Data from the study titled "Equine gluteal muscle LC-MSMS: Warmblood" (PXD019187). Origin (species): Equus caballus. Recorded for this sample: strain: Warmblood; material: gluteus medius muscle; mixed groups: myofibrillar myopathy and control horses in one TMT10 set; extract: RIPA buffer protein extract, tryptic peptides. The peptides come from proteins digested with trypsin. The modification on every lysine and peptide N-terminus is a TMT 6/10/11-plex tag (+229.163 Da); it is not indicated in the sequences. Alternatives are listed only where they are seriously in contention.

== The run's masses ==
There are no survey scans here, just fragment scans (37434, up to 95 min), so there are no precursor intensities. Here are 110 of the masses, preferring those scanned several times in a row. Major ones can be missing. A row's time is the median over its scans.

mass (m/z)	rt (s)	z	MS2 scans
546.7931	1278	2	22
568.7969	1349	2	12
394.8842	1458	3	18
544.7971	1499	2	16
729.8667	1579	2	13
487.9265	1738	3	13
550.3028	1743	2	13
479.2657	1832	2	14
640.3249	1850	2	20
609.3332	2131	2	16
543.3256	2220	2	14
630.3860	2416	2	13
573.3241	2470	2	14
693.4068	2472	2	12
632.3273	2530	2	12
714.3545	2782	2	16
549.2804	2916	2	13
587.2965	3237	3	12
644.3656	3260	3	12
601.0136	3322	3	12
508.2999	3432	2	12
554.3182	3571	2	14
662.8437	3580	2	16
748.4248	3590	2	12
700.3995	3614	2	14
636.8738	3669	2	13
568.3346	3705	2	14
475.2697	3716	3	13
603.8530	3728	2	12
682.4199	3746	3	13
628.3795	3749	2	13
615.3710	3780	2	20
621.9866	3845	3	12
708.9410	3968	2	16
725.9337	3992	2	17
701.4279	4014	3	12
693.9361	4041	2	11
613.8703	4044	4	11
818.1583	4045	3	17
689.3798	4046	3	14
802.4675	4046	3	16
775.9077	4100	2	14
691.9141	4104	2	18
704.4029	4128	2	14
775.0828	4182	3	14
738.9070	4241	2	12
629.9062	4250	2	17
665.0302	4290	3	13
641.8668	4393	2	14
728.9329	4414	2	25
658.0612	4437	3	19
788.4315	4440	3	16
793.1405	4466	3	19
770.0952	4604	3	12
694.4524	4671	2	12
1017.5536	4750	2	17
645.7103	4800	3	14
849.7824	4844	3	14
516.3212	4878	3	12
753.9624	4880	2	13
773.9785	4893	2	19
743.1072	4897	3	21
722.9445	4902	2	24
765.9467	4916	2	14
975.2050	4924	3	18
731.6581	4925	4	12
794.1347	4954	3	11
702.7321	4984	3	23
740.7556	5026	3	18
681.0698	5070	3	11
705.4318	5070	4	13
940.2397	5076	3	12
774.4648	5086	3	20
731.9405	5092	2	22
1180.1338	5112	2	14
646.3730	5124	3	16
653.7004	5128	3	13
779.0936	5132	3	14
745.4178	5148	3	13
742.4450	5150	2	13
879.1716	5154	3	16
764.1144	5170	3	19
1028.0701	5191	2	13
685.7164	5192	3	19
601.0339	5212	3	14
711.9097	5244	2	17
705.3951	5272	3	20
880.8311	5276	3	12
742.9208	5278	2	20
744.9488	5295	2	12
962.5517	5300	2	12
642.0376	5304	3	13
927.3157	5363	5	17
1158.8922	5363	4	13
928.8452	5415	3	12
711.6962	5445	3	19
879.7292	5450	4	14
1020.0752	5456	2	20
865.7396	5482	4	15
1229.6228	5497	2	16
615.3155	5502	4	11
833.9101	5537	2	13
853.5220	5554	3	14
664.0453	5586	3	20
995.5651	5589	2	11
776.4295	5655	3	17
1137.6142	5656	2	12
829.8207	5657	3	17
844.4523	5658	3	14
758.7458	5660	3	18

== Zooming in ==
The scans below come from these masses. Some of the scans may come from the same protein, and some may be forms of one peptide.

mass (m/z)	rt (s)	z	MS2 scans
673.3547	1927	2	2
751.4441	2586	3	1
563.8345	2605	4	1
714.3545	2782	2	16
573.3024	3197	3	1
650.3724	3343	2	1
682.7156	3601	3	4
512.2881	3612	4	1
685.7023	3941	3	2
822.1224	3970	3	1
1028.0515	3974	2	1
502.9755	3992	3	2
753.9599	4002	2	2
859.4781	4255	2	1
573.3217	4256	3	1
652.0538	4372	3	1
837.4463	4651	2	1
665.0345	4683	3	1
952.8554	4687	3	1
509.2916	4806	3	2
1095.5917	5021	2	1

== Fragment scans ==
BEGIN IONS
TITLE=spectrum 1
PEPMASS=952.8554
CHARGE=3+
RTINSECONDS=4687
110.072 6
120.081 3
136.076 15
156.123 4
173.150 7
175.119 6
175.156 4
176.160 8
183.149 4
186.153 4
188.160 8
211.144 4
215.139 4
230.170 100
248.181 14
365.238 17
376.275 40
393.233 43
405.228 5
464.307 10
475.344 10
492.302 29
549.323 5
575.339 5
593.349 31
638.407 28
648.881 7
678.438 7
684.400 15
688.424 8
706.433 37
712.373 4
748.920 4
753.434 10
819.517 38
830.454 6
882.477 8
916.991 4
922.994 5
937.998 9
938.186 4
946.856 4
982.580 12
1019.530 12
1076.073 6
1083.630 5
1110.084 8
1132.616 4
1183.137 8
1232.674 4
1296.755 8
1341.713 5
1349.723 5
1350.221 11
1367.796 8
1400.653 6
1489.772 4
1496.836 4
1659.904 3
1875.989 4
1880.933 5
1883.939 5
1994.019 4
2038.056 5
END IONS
Candidate: YVTLIYTNYEAGKEDYVK
Confidence: very high, 99%
Source protein: Glutathione S-transferase (LOC100053249, F6VSN2)
What each peak is:
136.076: immonium Y
215.139: int. TL
230.170: whole tag
365.238: a1
376.275: y1
393.233: b1
464.307: a2
475.344: y2
492.302: b2
575.339: b3-H2O
593.349: b3
638.407: y3
648.881: y7^2+
678.438: a4
684.400: y8^2+
688.424: b4-H2O
706.433: b4
748.920: y9^2+
753.434: y4
819.517: b5
830.454: y10^2+
882.477: y5
937.998: y12^2+
946.856: p-H2O^3+
982.580: b6
1019.530: y13^2+
1076.073: y14^2+
1083.630: b7
1110.084: b15^2+
1132.616: y15^2+
1183.137: y16^2+
1232.674: y17^2+
1296.755: y7
1367.796: y8
1489.772: b10
1496.836: y9
1659.904: y10
2038.056: y13

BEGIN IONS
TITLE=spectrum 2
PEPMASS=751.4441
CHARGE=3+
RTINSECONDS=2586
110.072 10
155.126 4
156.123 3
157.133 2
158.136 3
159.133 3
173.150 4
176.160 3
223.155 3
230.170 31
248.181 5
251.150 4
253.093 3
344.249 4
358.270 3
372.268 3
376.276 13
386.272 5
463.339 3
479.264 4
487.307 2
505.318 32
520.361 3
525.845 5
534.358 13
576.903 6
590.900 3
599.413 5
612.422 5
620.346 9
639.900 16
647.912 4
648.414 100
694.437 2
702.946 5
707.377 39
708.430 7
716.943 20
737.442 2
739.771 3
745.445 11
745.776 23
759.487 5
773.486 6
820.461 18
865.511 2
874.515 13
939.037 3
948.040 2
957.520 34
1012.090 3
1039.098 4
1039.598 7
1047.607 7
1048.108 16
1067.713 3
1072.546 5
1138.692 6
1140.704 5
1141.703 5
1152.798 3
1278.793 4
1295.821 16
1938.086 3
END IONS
Candidate: RKPLNIDHLSDEK
Confidence: very high, 99%
Source protein: Troponin T, fast skeletal muscle (A0A9L0RRA7)
What each peak is:
110.072: immonium H
223.155: int. HL-CO
230.170: whole tag
251.150: int. HL
253.093: int. DH
358.270: y1-H2O
372.268: b2^2+
376.276: y1
386.272: b1
479.264: y6^2+
487.307: y2-H2O
505.318: y2
525.845: b5-NH3^2+
534.358: b5^2+
590.900: b6^2+
620.346: y3
639.900: b7-NH3^2+
648.414: b7^2+
707.377: y4
708.430: b8-NH3^2+
716.943: b8^2+
745.445: p-H2O^3+
745.776: p-NH3^3+
773.486: b9^2+
820.461: y5
865.511: b11-H2O^2+
874.515: b11^2+
939.037: b12^2+
957.520: y6
1067.713: b5
1072.546: y7
1278.793: b7-NH3
1295.821: b7

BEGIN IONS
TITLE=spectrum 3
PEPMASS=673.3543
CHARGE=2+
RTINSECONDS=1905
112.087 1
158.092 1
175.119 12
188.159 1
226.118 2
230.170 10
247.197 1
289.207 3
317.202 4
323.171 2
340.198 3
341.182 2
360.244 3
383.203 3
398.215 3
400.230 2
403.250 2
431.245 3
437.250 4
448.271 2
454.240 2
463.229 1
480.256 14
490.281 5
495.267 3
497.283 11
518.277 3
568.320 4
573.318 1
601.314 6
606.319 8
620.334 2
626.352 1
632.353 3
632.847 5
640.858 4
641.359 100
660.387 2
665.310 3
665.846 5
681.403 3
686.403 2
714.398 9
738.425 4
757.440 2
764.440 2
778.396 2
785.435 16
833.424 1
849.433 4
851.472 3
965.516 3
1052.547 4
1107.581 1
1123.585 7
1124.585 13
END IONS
Candidate: SNSM[Oxidation]LAPPQR
Confidence: very high, 99%
Source protein: Carnitine O-palmitoyltransferase 1, muscle isoform (CPT1B, F6S972)
What each peak is:
112.087: immonium R-NH3
158.092: y1-NH3
175.119: y1
230.170: whole tag
289.207: a1
317.202: b1
323.171: int. PPQ
383.203: y3-NH3
400.230: y3
403.250: a2
431.245: b2
480.256: y4-NH3
490.281: a3
497.283: y4
518.277: b3
568.320: y5
601.314: b4-CH4SO
641.359: p-CH4SO^2+
665.310: b4
681.403: y6
714.398: b5-CH4SO
764.440: y7-CH4SO
778.396: b5
785.435: b6-CH4SO
849.433: b6
851.472: y8-CH4SO
965.516: y9-CH4SO

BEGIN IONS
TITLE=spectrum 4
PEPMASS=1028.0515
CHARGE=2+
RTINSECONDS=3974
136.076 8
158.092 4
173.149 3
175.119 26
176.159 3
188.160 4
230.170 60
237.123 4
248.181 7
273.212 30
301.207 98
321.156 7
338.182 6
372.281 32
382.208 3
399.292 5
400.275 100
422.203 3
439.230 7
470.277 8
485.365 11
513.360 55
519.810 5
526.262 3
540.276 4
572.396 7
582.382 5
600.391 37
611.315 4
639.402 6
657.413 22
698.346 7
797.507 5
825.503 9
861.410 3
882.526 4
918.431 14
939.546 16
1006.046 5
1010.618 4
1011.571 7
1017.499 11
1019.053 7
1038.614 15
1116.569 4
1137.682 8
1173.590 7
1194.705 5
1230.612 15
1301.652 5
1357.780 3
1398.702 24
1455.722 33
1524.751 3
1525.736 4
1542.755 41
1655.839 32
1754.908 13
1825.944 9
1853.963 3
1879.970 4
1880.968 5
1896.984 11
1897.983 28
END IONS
Candidate: AVLSGPAGGVVGYSATTYR
Confidence: very high, 99%
Source protein: 5-oxoprolinase, ATP-hydrolysing (OPLAH, A0A9L0RMX3)
What each peak is:
136.076: immonium Y
158.092: y1-NH3
175.119: y1
230.170: whole tag
273.212: a1
301.207: b1
321.156: y2-NH3
338.182: y2
372.281: a2
382.208: int. PAGGV
400.275: b2
422.203: y3-NH3
439.230: y3
485.365: a3
513.360: b3
540.276: y4
572.396: a4
582.382: b4-H2O
600.391: b4
611.315: y5
639.402: b5-H2O
657.413: b5
698.346: y6
797.507: a7
825.503: b7
861.410: y7
882.526: b8
918.431: y8
939.546: b9
1010.618: a10
1017.499: y9
1019.053: p-H2O^2+
1038.614: b10
1116.569: y10
1137.682: b11
1173.590: y11
1194.705: b12
1230.612: y12
1301.652: y13
1398.702: y14
1455.722: y15
1524.751: y16-H2O
1525.736: y16-NH3
1542.755: y16
1655.839: y17
1754.908: y18

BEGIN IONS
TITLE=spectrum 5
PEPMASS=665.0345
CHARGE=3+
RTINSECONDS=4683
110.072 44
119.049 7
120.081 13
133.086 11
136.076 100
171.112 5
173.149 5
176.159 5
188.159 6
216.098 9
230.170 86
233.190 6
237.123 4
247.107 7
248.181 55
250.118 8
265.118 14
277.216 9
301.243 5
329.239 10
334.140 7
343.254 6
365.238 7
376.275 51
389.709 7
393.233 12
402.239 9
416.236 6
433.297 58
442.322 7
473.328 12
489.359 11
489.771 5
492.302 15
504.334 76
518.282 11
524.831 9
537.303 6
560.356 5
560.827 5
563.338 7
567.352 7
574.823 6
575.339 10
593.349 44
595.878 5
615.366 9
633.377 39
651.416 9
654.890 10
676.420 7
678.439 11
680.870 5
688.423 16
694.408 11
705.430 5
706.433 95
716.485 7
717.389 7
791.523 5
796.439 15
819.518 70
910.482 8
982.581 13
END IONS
Against scan 1, the neutral mass is about 863.46 Da lighter. The peaks in common include that scan's b1, b2, b3, b4, b5, b6 and y1. Shifted by that mass: that scan's y7 to 433.297 (y2 here), y8 to 504.334 (y3 here), y9 to 633.377 (y4 here), y10 to 796.439 (y5 here).
Candidate: YVTLIYTNYEAGK
Confidence: very high, 99%
Source protein: Glutathione S-transferase (LOC100053249, F6VSN2)
What each peak is:
136.076: immonium Y
216.098: int. TN
230.170: whole tag
237.123: int. YT-CO
247.107: int. YT-H2O
265.118: int. YT
365.238: a1
376.275: y1
393.233: b1
433.297: y2
492.302: b2
504.334: y3
575.339: b3-H2O
593.349: b3
615.366: y4-H2O
633.377: y4
678.439: a4
688.423: b4-H2O
706.433: b4
791.523: a5
796.439: y5
819.518: b5
910.482: y6
982.581: b6

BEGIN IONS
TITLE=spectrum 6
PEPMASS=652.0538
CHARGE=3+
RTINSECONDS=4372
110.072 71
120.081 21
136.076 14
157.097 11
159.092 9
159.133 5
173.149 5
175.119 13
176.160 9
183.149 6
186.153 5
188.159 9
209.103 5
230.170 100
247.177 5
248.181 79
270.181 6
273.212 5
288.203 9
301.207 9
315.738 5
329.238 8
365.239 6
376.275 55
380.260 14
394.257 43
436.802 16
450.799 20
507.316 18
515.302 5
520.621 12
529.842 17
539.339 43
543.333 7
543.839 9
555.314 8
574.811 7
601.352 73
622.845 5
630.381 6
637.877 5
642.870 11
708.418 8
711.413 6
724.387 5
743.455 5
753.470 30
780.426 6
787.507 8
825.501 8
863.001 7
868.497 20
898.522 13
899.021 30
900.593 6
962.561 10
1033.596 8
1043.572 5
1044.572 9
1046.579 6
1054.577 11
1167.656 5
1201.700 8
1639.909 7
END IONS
Candidate: AKELWDTLYK
Confidence: very high, 99%
Source protein: Troponin T, fast skeletal muscle (A0A9L0RRA7)
What each peak is:
136.076: immonium Y
159.092: immonium W
230.170: whole tag
273.212: a1
301.207: b1
376.275: y1
394.257: b3^2+
450.799: b4^2+
539.339: y2
543.839: b5^2+
601.352: b6^2+
642.870: b7-H2O^2+
708.418: b8^2+
753.470: y4
787.507: b3
868.497: y5
900.593: b4
1054.577: y6
1167.656: y7
1201.700: b6

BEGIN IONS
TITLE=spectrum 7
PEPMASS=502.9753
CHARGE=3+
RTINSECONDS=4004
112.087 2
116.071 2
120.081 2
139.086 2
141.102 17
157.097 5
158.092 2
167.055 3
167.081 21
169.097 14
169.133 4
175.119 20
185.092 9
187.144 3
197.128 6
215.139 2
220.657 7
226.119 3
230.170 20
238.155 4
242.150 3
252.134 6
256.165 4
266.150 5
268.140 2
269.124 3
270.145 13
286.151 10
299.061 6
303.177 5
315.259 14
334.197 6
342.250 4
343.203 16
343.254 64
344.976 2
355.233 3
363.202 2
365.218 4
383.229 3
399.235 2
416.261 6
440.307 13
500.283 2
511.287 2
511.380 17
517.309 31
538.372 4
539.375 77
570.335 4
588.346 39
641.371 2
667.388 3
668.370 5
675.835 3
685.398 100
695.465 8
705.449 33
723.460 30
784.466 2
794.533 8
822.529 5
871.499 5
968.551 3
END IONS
Candidate: LPVPSVPATIQR
Confidence: very high, 99%
Source protein: Carnitine O-palmitoyltransferase 1, muscle isoform (CPT1B, F6S972)
What each peak is:
112.087: immonium R-NH3
141.102: int. PA-CO
157.097: int. PS-CO
158.092: y1-NH3
167.081: int. PS-H2O
169.097: int. PA
169.133: int. PV-CO
175.119: y1
185.092: int. PS
187.144: int. TI-CO
197.128: int. PV
215.139: int. TI
230.170: whole tag
242.150: int. IQ
252.134: int. PAT-H2O
270.145: int. PAT
286.151: y2-NH3
303.177: y2
315.259: a1
334.197: y6-H2O^2+
343.203: y6^2+
343.254: b1
383.229: int. VPSV
399.235: y3-NH3
416.261: y3
440.307: b2
500.283: y4-NH3
511.287: int. PATIQ
511.380: a3
517.309: y4
539.375: b3
570.335: y5-H2O
588.346: y5
667.388: y6-H2O
668.370: y6-NH3
685.398: y6
695.465: a5
705.449: b5-H2O
723.460: b5
784.466: y7
794.533: a6
822.529: b6
871.499: y8
968.551: y9

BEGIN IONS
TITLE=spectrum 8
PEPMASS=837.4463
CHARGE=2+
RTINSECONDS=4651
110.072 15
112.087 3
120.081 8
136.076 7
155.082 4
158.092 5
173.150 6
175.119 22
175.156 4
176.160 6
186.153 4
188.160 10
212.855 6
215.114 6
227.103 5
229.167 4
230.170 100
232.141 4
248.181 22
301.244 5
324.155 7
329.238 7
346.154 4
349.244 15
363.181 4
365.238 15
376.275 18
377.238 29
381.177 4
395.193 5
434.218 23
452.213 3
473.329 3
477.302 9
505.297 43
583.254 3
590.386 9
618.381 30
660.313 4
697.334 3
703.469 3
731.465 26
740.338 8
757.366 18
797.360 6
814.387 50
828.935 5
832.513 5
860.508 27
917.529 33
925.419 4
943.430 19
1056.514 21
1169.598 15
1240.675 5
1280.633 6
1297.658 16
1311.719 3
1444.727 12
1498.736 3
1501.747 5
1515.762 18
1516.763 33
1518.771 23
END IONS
Candidate: FQLLEGPPEAMGR
Confidence: very high, 99%
Source protein: Rab GDP dissociation inhibitor (GDI1, A0A3Q2HND7)
What each peak is:
112.087: immonium R-NH3
120.081: immonium F
155.082: int. GP
158.092: y1-NH3
175.119: y1
215.114: y2-NH3
227.103: int. PE
230.170: whole tag
232.141: y2
324.155: int. PPE
346.154: y3-NH3
349.244: a1
363.181: y3
377.238: b1
381.177: int. EGPP
395.193: int. PPEA
434.218: y4
477.302: a2
505.297: b2
583.254: int. PPEAMG
590.386: a3
618.381: b3
660.313: y6
703.469: a4
731.465: b4
740.338: y7-NH3
757.366: y7
797.360: y8-NH3
814.387: y8
828.935: p-NH3^2+
832.513: a5
860.508: b5
917.529: b6
925.419: y9-H2O
943.430: y9
1056.514: y10
1169.598: y11
1240.675: b9
1280.633: y12-NH3
1297.658: y12
1311.719: b10

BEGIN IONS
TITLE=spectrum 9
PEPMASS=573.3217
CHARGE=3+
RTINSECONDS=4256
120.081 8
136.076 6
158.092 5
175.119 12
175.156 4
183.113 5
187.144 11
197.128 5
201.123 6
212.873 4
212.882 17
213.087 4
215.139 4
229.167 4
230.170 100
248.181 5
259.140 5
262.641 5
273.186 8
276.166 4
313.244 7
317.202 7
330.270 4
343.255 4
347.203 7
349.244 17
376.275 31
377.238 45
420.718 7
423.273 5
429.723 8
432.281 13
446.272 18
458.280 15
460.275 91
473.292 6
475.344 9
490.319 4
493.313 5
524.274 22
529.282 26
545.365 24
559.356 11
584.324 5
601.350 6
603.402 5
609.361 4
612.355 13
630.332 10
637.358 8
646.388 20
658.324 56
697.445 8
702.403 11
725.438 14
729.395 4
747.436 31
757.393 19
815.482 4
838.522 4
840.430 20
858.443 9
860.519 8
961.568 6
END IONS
Candidate: SPDEVTLTSIVATR
Confidence: very high, 99%
Source protein: Protein kinase C and casein kinase substrate in neurons 3 (PACSIN3, A0A9L0SS49)
What each peak is:
158.092: y1-NH3
175.119: y1
230.170: whole tag
259.140: y2-NH3
276.166: y2
317.202: b1
347.203: y3
446.272: y4
529.282: b3
559.356: y5
630.332: a4
646.388: y6
658.324: b4
729.395: a5
747.436: y7
757.393: b5
840.430: b6-H2O
858.443: b6
860.519: y8
961.568: y9

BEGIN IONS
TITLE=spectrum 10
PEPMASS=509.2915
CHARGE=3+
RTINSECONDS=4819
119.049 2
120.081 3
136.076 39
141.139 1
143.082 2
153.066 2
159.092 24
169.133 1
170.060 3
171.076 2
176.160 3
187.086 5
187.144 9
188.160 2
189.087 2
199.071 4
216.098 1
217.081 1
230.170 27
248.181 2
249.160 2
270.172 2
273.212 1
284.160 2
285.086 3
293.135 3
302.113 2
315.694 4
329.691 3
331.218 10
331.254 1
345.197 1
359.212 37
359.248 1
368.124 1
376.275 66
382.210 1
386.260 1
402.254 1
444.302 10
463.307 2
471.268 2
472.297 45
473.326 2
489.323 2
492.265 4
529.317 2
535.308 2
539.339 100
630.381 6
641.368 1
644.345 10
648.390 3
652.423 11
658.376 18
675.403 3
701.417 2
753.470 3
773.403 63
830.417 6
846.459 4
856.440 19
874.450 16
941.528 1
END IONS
Compared with scan 6, the neutral mass is about 428.29 Da lighter. Recurring here: scan 6's y1, y2 and y4. Shifted by that mass: scan 6's b3 to 359.212 (b1 here), b4 to 472.297 (b2 here), b6 to 773.403 (b4 here).
Candidate: ELWDTLYK
Confidence: very high, 99%
Source protein: Troponin T, fast skeletal muscle (A0A9L0RRA7)
What each peak is:
136.076: immonium Y
159.092: immonium W
189.087: int. DT-CO
199.071: int. DT-H2O
217.081: int. DT
230.170: whole tag
270.172: y2^2+
302.113: int. WD
331.218: a1
359.212: b1
359.248: y1-NH3
376.275: y1
444.302: a2
472.297: b2
539.339: y2
630.381: a3
652.423: y3
658.376: b3
753.470: y4
773.403: b4
846.459: a5
856.440: b5-H2O
874.450: b5

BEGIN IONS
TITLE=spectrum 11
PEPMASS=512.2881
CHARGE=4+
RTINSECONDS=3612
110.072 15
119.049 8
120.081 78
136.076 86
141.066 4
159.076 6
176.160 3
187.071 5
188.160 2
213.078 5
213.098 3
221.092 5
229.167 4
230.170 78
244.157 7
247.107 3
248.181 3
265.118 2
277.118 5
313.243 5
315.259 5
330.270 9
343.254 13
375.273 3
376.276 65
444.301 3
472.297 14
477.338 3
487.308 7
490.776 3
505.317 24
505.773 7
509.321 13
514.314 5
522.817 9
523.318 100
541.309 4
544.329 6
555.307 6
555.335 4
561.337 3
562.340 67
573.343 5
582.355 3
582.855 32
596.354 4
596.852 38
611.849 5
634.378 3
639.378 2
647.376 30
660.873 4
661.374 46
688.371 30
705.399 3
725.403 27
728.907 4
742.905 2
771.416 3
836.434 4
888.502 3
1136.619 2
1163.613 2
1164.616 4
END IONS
Candidate: LETDKFEYGEK
Confidence: very high, 99%
Source protein: Troponin T, fast skeletal muscle (A0A9L0RRA7)
What each peak is:
120.081: immonium F
136.076: immonium Y
159.076: int. GE-CO
187.071: int. GE
221.092: int. YG
230.170: whole tag
244.157: y2-H2O^2+
277.118: int. FE
315.259: a1
343.254: b1
376.276: y1
444.301: a2
472.297: b2
487.308: y2-H2O
505.317: y2
514.314: b5-H2O^2+
523.318: b5^2+
544.329: y3-H2O
555.335: b3-H2O
562.340: y3
573.343: b3
596.852: b6^2+
634.378: int. KFE
661.374: b7^2+
688.371: b4
725.403: y4
742.905: b8^2+
771.416: b9^2+
836.434: y5-H2O

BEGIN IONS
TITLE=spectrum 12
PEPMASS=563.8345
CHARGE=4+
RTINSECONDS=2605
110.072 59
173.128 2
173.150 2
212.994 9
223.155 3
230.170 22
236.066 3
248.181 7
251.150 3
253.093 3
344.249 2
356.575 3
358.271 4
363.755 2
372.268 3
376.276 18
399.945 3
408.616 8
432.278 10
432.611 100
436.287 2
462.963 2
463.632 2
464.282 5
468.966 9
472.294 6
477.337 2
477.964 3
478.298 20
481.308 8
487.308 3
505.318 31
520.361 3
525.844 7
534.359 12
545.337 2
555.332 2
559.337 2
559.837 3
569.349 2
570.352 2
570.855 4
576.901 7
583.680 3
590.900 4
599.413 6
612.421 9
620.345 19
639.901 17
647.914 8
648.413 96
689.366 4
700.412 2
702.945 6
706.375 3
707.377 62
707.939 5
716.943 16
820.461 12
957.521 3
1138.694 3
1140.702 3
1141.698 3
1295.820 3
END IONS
Same neutral mass as scan 2, in a different charge state and at about the same time. Recurring here: scan 2's b7^2+, b8^2+, y1, y2, y3, y4, y5 and y6.
Candidate: RKPLNIDHLSDEK
Confidence: very high, 99%
Source protein: Troponin T, fast skeletal muscle (A0A9L0RRA7)
What each peak is:
110.072: immonium H
223.155: int. HL-CO
230.170: whole tag
251.150: int. HL
253.093: int. DH
356.575: b5^3+
358.271: y1-H2O
363.755: b2-NH3^2+
372.268: b2^2+
376.276: y1
432.611: b7^3+
477.337: b4^2+
478.298: b8^3+
487.308: y2-H2O
505.318: y2
525.844: b5-NH3^2+
534.359: b5^2+
559.337: p-H2O^4+
590.900: b6^2+
620.345: y3
639.901: b7-NH3^2+
648.413: b7^2+
689.366: y4-H2O
707.377: y4
707.939: b8-H2O^2+
716.943: b8^2+
820.461: y5
957.521: y6
1295.820: b7

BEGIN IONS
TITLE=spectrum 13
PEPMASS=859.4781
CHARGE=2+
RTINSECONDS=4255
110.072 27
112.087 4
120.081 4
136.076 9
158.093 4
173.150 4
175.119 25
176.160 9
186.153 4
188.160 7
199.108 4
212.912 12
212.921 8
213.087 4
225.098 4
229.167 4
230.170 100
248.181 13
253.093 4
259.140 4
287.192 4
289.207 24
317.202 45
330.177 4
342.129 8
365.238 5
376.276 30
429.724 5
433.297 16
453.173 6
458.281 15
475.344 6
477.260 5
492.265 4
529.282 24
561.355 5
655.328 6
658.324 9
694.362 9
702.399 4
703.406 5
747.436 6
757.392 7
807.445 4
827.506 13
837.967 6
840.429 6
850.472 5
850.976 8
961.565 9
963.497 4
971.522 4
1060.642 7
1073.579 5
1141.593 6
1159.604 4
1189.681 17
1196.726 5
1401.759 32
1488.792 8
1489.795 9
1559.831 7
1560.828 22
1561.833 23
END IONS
Same neutral mass as scan 9, in a different charge state and at about the same time. Shared peaks include that scan's b1, b3, b4, b5, y1, y7 and y9.
Candidate: SPDEVTLTSIVATR
Confidence: very high, 99%
Source protein: Protein kinase C and casein kinase substrate in neurons 3 (PACSIN3, A0A9L0SS49)
What each peak is:
112.087: immonium R-NH3
158.093: y1-NH3
175.119: y1
230.170: whole tag
259.140: y2-NH3
289.207: a1
317.202: b1
330.177: y3-NH3
342.129: int. PDE
529.282: b3
655.328: int. PDEVTL
658.324: b4
747.436: y7
757.392: b5
840.429: b6-H2O
850.472: p-H2O^2+
850.976: p-H2O^2+ isotope
961.565: y9
971.522: b7
1060.642: y10
1141.593: b9-H2O
1159.604: b9
1189.681: y11
1401.759: y13

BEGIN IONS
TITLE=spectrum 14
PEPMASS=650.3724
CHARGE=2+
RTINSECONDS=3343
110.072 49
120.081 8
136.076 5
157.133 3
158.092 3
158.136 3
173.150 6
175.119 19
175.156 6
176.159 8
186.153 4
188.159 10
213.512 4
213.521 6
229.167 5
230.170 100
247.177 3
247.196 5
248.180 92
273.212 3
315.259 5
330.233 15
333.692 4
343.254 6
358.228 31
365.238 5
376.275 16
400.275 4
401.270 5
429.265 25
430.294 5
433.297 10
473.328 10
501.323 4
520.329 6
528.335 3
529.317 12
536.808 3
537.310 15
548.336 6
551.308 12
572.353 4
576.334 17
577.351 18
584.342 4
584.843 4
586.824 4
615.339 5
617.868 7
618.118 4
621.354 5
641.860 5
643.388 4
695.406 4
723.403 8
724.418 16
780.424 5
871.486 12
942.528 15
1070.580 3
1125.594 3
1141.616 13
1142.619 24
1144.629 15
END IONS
Candidate: QAFFGSGK
Confidence: very high, 99%
Source protein: Carnitine O-palmitoyltransferase 1, muscle isoform (CPT1B, F6S972)
What each peak is:
120.081: immonium F
230.170: whole tag
330.233: a1
358.228: b1
376.275: y1
401.270: a2
429.265: b2
433.297: y2
520.329: y3
548.336: a3
576.334: b3
577.351: y4
641.860: p-NH3^2+
695.406: a4
723.403: b4
724.418: y5
780.424: b5
871.486: y6
942.528: y7

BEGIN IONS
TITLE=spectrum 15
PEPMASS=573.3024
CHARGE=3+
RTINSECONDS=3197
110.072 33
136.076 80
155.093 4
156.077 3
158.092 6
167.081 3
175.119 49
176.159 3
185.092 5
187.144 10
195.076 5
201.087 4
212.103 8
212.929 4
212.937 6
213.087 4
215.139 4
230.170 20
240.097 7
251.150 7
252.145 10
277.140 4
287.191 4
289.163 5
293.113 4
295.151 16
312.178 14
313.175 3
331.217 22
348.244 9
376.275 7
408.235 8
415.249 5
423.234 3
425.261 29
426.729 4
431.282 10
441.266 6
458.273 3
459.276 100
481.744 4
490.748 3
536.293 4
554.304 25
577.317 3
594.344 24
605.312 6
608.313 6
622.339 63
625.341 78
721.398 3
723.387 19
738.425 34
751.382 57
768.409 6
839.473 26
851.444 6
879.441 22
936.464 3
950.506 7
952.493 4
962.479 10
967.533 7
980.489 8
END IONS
Candidate: TQYEQTLAELHR
Confidence: very high, 99%
Source protein: Protein kinase C and casein kinase substrate in neurons 3 (PACSIN3, A0A9L0SS49)
What each peak is:
110.072: immonium H
136.076: immonium Y
158.092: y1-NH3
175.119: y1
187.144: int. TL-CO
201.087: int. AE
215.139: int. TL
230.170: whole tag
251.150: int. LH
293.113: int. YE
295.151: y2-NH3
312.178: y2
313.175: y5^2+
331.217: b1
408.235: y3-NH3
425.261: y3
431.282: a2
441.266: b2-H2O
459.276: b2
536.293: y4-H2O
554.304: y4
594.344: a3
605.312: b3-NH3
608.313: y5-NH3
622.339: b3
625.341: y5
721.398: y6-NH3
723.387: a4
738.425: y6
751.382: b4
839.473: y7
851.444: a5
879.441: b5
950.506: y8-NH3
952.493: a6
962.479: b6-H2O
967.533: y8
980.489: b6

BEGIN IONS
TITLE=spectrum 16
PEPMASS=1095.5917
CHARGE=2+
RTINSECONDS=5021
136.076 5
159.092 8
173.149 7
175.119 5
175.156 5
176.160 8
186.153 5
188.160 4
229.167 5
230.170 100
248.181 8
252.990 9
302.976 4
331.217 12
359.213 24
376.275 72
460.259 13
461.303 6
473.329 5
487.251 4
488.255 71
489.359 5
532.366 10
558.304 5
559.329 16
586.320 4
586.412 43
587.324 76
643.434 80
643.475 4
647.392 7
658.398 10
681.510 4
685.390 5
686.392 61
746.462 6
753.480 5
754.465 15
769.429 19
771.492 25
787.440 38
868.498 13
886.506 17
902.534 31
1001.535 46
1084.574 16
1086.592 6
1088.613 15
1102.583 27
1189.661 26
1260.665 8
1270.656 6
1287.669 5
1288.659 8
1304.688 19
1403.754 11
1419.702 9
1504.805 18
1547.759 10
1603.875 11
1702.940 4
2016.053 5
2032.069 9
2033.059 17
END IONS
Candidate: EEVVTVDTWMQGPLK
Confidence: very high, 99%
Source protein: Glutathione S-transferase (LOC100053249, F6VSN2)
What each peak is:
159.092: immonium W
230.170: whole tag
331.217: a1
359.213: b1
376.275: y1
460.259: a2
488.255: b2
489.359: y2
559.329: a3
586.412: y3
587.324: b3
643.434: y4
658.398: a4
686.392: b4
754.465: y5-NH3
769.429: b5-H2O
771.492: y5
787.440: b5
868.498: b6-H2O
886.506: b6
902.534: y6
1001.535: b7
1084.574: b8-H2O
1086.592: p-H2O^2+
1088.613: y7
1102.583: b8
1189.661: y8
1260.665: a9
1270.656: b9-H2O
1287.669: y9-NH3
1288.659: b9
1304.688: y9
1403.754: y10
1419.702: b10
1504.805: y11
1547.759: b11
1603.875: y12
1702.940: y13

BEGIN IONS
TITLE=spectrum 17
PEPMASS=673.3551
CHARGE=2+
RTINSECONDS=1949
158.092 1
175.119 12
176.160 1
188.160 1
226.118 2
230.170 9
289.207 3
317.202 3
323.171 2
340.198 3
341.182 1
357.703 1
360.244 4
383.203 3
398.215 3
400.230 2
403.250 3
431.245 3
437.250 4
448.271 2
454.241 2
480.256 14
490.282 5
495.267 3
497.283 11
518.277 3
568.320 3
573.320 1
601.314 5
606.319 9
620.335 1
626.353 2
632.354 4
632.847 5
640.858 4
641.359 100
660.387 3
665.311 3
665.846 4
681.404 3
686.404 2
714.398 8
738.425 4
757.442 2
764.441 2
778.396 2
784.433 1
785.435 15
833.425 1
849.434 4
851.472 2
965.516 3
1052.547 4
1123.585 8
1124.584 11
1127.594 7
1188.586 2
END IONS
Same precursor as scan 3. Shared peaks include scan 3's b4, b5, b6, y1, y3, y4, y5 and y6.
Candidate: SNSM[Oxidation]LAPPQR
Confidence: very high, 99%
Source protein: Carnitine O-palmitoyltransferase 1, muscle isoform (CPT1B, F6S972)
What each peak is:
158.092: y1-NH3
175.119: y1
230.170: whole tag
289.207: a1
317.202: b1
323.171: int. PPQ
383.203: y3-NH3
400.230: y3
403.250: a2
431.245: b2
480.256: y4-NH3
490.282: a3
497.283: y4
518.277: b3
568.320: y5
601.314: b4-CH4SO
641.359: p-CH4SO^2+
665.311: b4
681.404: y6
714.398: b5-CH4SO
764.441: y7-CH4SO
778.396: b5
785.435: b6-CH4SO
849.434: b6
851.472: y8-CH4SO
965.516: y9-CH4SO

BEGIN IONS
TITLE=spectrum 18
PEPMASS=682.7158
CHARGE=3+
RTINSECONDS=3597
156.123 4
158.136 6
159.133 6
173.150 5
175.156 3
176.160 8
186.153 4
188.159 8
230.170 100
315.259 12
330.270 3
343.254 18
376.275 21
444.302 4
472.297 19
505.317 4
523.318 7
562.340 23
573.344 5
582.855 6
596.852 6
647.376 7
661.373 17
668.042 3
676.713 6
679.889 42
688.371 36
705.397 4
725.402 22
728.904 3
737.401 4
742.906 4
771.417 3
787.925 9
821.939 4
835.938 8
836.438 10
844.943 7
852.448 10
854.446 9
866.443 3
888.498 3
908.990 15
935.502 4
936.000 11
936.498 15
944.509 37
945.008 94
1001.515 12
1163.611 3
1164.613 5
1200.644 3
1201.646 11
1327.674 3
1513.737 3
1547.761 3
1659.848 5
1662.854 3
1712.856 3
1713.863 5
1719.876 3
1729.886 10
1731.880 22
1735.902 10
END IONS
The same neutral mass as scan 11, at another charge and at about the same time. Shared peaks include scan 11's b6^2+, b7^2+, b8^2+, b9^2+, y1, y2, y3 and y4.
Candidate: LETDKFEYGEK
Confidence: very high, 99%
Source protein: Troponin T, fast skeletal muscle (A0A9L0RRA7)
What each peak is:
230.170: whole tag
315.259: a1
343.254: b1
376.275: y1
444.302: a2
472.297: b2
505.317: y2
523.318: b5^2+
562.340: y3
573.344: b3
596.852: b6^2+
661.373: b7^2+
676.713: p-H2O^3+
679.889: y7^2+
688.371: b4
725.402: y4
737.401: y8^2+
742.906: b8^2+
771.417: b9^2+
787.925: y9^2+
835.938: b10^2+
836.438: y5-H2O
852.448: y10^2+
854.446: y5
1001.515: y6

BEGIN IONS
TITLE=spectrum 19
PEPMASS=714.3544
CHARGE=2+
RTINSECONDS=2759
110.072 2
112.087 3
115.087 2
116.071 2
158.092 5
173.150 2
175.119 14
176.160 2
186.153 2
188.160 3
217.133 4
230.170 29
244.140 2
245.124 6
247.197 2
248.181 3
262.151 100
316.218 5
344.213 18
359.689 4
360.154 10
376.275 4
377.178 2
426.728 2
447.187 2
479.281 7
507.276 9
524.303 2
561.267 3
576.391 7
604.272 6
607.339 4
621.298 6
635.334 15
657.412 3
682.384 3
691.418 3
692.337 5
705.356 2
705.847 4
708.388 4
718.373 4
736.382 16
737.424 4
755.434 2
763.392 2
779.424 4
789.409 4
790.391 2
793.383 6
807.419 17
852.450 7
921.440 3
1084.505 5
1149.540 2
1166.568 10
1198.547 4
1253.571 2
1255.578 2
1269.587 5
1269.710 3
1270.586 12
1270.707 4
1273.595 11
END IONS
Candidate: M[Oxidation]EDSDSAAK
Confidence: moderate, 65%
Lower-ranked matches: QRGHEAEESR, very low, 10%
Source protein: DEAF1 transcription factor (DEAF1, A0A9L0SVZ0), if the peptide is right
What each peak is, assuming the first:
230.170: whole tag
376.275: y1
621.298: b3
705.356: p-H2O^2+
705.847: p-NH3^2+
789.409: y6-H2O
790.391: y6-NH3
807.419: y6

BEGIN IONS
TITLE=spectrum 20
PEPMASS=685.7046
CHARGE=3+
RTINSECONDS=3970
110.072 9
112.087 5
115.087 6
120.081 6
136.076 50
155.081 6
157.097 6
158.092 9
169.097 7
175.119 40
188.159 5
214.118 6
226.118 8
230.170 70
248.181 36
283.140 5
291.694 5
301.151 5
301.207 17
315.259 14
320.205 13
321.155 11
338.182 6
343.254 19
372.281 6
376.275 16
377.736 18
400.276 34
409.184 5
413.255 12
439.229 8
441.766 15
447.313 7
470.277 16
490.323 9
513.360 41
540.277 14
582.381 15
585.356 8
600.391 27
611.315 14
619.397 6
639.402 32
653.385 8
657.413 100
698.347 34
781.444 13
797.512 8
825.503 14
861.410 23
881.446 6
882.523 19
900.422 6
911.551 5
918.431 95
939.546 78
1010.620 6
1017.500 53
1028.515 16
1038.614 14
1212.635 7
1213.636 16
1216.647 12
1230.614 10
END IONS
The same neutral mass as scan 4, in a different charge state and at about the same time. Shared peaks include scan 4's y3, y4, y5, y6, y7, y8, y9 and y12.
Candidate: AVLSGPAGGVVGYSATTYR
Confidence: very high, 99%
Source protein: 5-oxoprolinase, ATP-hydrolysing (OPLAH, A0A9L0RMX3)
What each peak is:
112.087: immonium R-NH3
136.076: immonium Y
155.081: int. GP
157.097: int. GV
158.092: y1-NH3
169.097: int. PA
175.119: y1
214.118: int. GGV
226.118: int. GPA
230.170: whole tag
283.140: int. GPAG
301.207: b1
321.155: y2-NH3
338.182: y2
372.281: a2
400.276: b2
439.229: y3
513.360: b3
540.277: y4
582.381: b4-H2O
600.391: b4
611.315: y5
639.402: b5-H2O
657.413: b5
698.347: y6
797.512: a7
825.503: b7
861.410: y7
882.523: b8
900.422: y8-H2O
911.551: a9
918.431: y8
939.546: b9
1010.620: a10
1017.500: y9
1038.614: b10
1230.614: y12

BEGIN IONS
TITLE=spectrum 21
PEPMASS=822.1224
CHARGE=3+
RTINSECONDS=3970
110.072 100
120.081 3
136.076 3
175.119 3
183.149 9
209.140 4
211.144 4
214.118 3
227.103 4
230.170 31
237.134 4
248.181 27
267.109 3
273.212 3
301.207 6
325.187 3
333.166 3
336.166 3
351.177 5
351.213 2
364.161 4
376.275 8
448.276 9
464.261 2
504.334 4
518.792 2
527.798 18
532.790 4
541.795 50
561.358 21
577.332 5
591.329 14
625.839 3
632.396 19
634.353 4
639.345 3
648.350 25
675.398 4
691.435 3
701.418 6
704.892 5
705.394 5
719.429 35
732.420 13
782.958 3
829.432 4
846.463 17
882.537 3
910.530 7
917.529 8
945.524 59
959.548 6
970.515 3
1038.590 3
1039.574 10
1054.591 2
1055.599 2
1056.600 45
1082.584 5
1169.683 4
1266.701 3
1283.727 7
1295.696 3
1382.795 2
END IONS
Candidate: AFLASPEHVNLPINGNGKQ
Confidence: very high, 99%
Source protein: Glutathione S-transferase (LOC100053249, F6VSN2)
What each peak is:
110.072: immonium H
120.081: immonium F
183.149: int. LP-CO
209.140: int. HV-CO
211.144: int. LP
214.118: int. VN
227.103: int. PE
230.170: whole tag
237.134: int. HV
267.109: int. EH
273.212: a1
301.207: b1
325.187: int. NLP
351.177: int. HVN
364.161: int. PEH
448.276: b2
464.261: int. HVNL
504.334: y2
532.790: b8-H2O^2+
541.795: b8^2+
561.358: b3
591.329: b9^2+
632.396: b4
639.345: b10-H2O^2+
648.350: b10^2+
675.398: y4
691.435: a5
701.418: b5-H2O
704.892: b11^2+
705.394: b11^2+ isotope
719.429: b5
732.420: y5
829.432: y6-NH3
846.463: y6
917.529: a7
945.524: b7
959.548: y7
1039.574: y8-NH3
1054.591: a8
1055.599: a8 isotope
1056.600: y8
1082.584: b8
1169.683: y9
1266.701: y10-NH3
1283.727: y10
1295.696: b10
1382.795: y11

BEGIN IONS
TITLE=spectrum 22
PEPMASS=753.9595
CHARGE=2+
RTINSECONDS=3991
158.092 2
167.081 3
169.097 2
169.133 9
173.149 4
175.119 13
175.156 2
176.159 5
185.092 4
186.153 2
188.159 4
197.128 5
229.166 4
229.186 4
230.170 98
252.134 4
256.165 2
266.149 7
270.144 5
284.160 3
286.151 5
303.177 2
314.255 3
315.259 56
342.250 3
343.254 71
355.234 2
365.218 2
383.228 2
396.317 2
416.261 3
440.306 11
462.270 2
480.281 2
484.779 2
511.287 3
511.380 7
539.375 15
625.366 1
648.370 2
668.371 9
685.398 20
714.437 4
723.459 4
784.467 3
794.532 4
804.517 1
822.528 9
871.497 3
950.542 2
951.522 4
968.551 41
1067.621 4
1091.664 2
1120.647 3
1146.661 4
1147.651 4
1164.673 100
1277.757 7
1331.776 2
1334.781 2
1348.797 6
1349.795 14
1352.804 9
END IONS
Same neutral mass as scan 7, at another charge and at about the same time. Shared peaks include that scan's b6, y1, y2, y3, y6, y7, y8 and y9.
Candidate: LPVPSVPATIQR
Confidence: very high, 99%
Source protein: Carnitine O-palmitoyltransferase 1, muscle isoform (CPT1B, F6S972)
What each peak is:
158.092: y1-NH3
167.081: int. PS-H2O
169.097: int. PA
169.133: int. PV-CO
175.119: y1
185.092: int. PS
197.128: int. PV
230.170: whole tag
252.134: int. PAT-H2O
266.149: int. VPS-H2O
270.144: int. PAT
284.160: int. VPS
286.151: y2-NH3
303.177: y2
315.259: a1
343.254: b1
383.228: int. VPSV
416.261: y3
440.306: b2
480.281: int. PVPSV
484.779: y9^2+
511.287: int. PATIQ
511.380: a3
539.375: b3
668.371: y6-NH3
685.398: y6
723.459: b5
784.467: y7
794.532: a6
804.517: b6-H2O
822.528: b6
871.497: y8
950.542: y9-H2O
951.522: y9-NH3
968.551: y9
1067.621: y10
1091.664: b9
1146.661: y11-H2O
1147.651: y11-NH3
1164.673: y11

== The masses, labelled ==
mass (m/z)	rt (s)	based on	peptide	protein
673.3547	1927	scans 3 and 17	SNSM[Oxidation]LAPPQR	CPT1B
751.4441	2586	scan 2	RKPLNIDHLSDEK	Troponin T, fast skeletal muscle (A0A9L0RRA7)
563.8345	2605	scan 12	RKPLNIDHLSDEK	Troponin T, fast skeletal muscle (A0A9L0RRA7)
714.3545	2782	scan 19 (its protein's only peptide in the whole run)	M[Oxidation]EDSDSAAK (uncertain)	DEAF1, if the peptide is right (rests on one peptide)
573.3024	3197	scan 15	TQYEQTLAELHR	PACSIN3
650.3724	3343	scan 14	QAFFGSGK	CPT1B
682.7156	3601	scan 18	LETDKFEYGEK	Troponin T, fast skeletal muscle (A0A9L0RRA7)
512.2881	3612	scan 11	LETDKFEYGEK	Troponin T, fast skeletal muscle (A0A9L0RRA7)
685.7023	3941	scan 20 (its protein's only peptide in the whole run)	AVLSGPAGGVVGYSATTYR	OPLAH (rests on one peptide)
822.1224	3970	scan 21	AFLASPEHVNLPINGNGKQ	Glutathione S-transferase (F6VSN2)
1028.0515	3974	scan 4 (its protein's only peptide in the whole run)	AVLSGPAGGVVGYSATTYR	OPLAH (rests on one peptide)
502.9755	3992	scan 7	LPVPSVPATIQR	CPT1B
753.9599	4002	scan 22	LPVPSVPATIQR	CPT1B
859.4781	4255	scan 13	SPDEVTLTSIVATR	PACSIN3
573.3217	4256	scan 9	SPDEVTLTSIVATR	PACSIN3
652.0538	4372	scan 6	AKELWDTLYK	Troponin T, fast skeletal muscle (A0A9L0RRA7)
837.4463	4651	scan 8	FQLLEGPPEAMGR	GDI1
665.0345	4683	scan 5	YVTLIYTNYEAGK	Glutathione S-transferase (F6VSN2)
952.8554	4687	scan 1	YVTLIYTNYEAGKEDYVK	Glutathione S-transferase (F6VSN2)
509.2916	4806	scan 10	ELWDTLYK	Troponin T, fast skeletal muscle (A0A9L0RRA7)
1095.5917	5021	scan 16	EEVVTVDTWMQGPLK	Glutathione S-transferase (F6VSN2)

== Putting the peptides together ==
- Scans 1, 5, 16 and 21: 4 peptides of Glutathione S-transferase (LOC100053249, F6VSN2). These scans cover residues 41-55, 114-131 and 202-220 of its 220 residues.
- Scans 2, 6, 10, 11, 12 and 18: 4 peptides of Troponin T, fast skeletal muscle (A0A9L0RRA7). These scans cover residues 339-351 and 356-376 of its 414 residues.
- Scans 3, 7, 14, 17 and 22: 3 peptides of Carnitine O-palmitoyltransferase 1, muscle isoform (CPT1B, F6S972). These scans cover residues 297-308, 518-525 and 629-638 of its 893 residues.
- Scans 9, 13 and 15: 2 peptides of Protein kinase C and casein kinase substrate in neurons 3 (PACSIN3, A0A9L0SS49). These scans cover residues 224-235 and 339-352 of its 444 residues.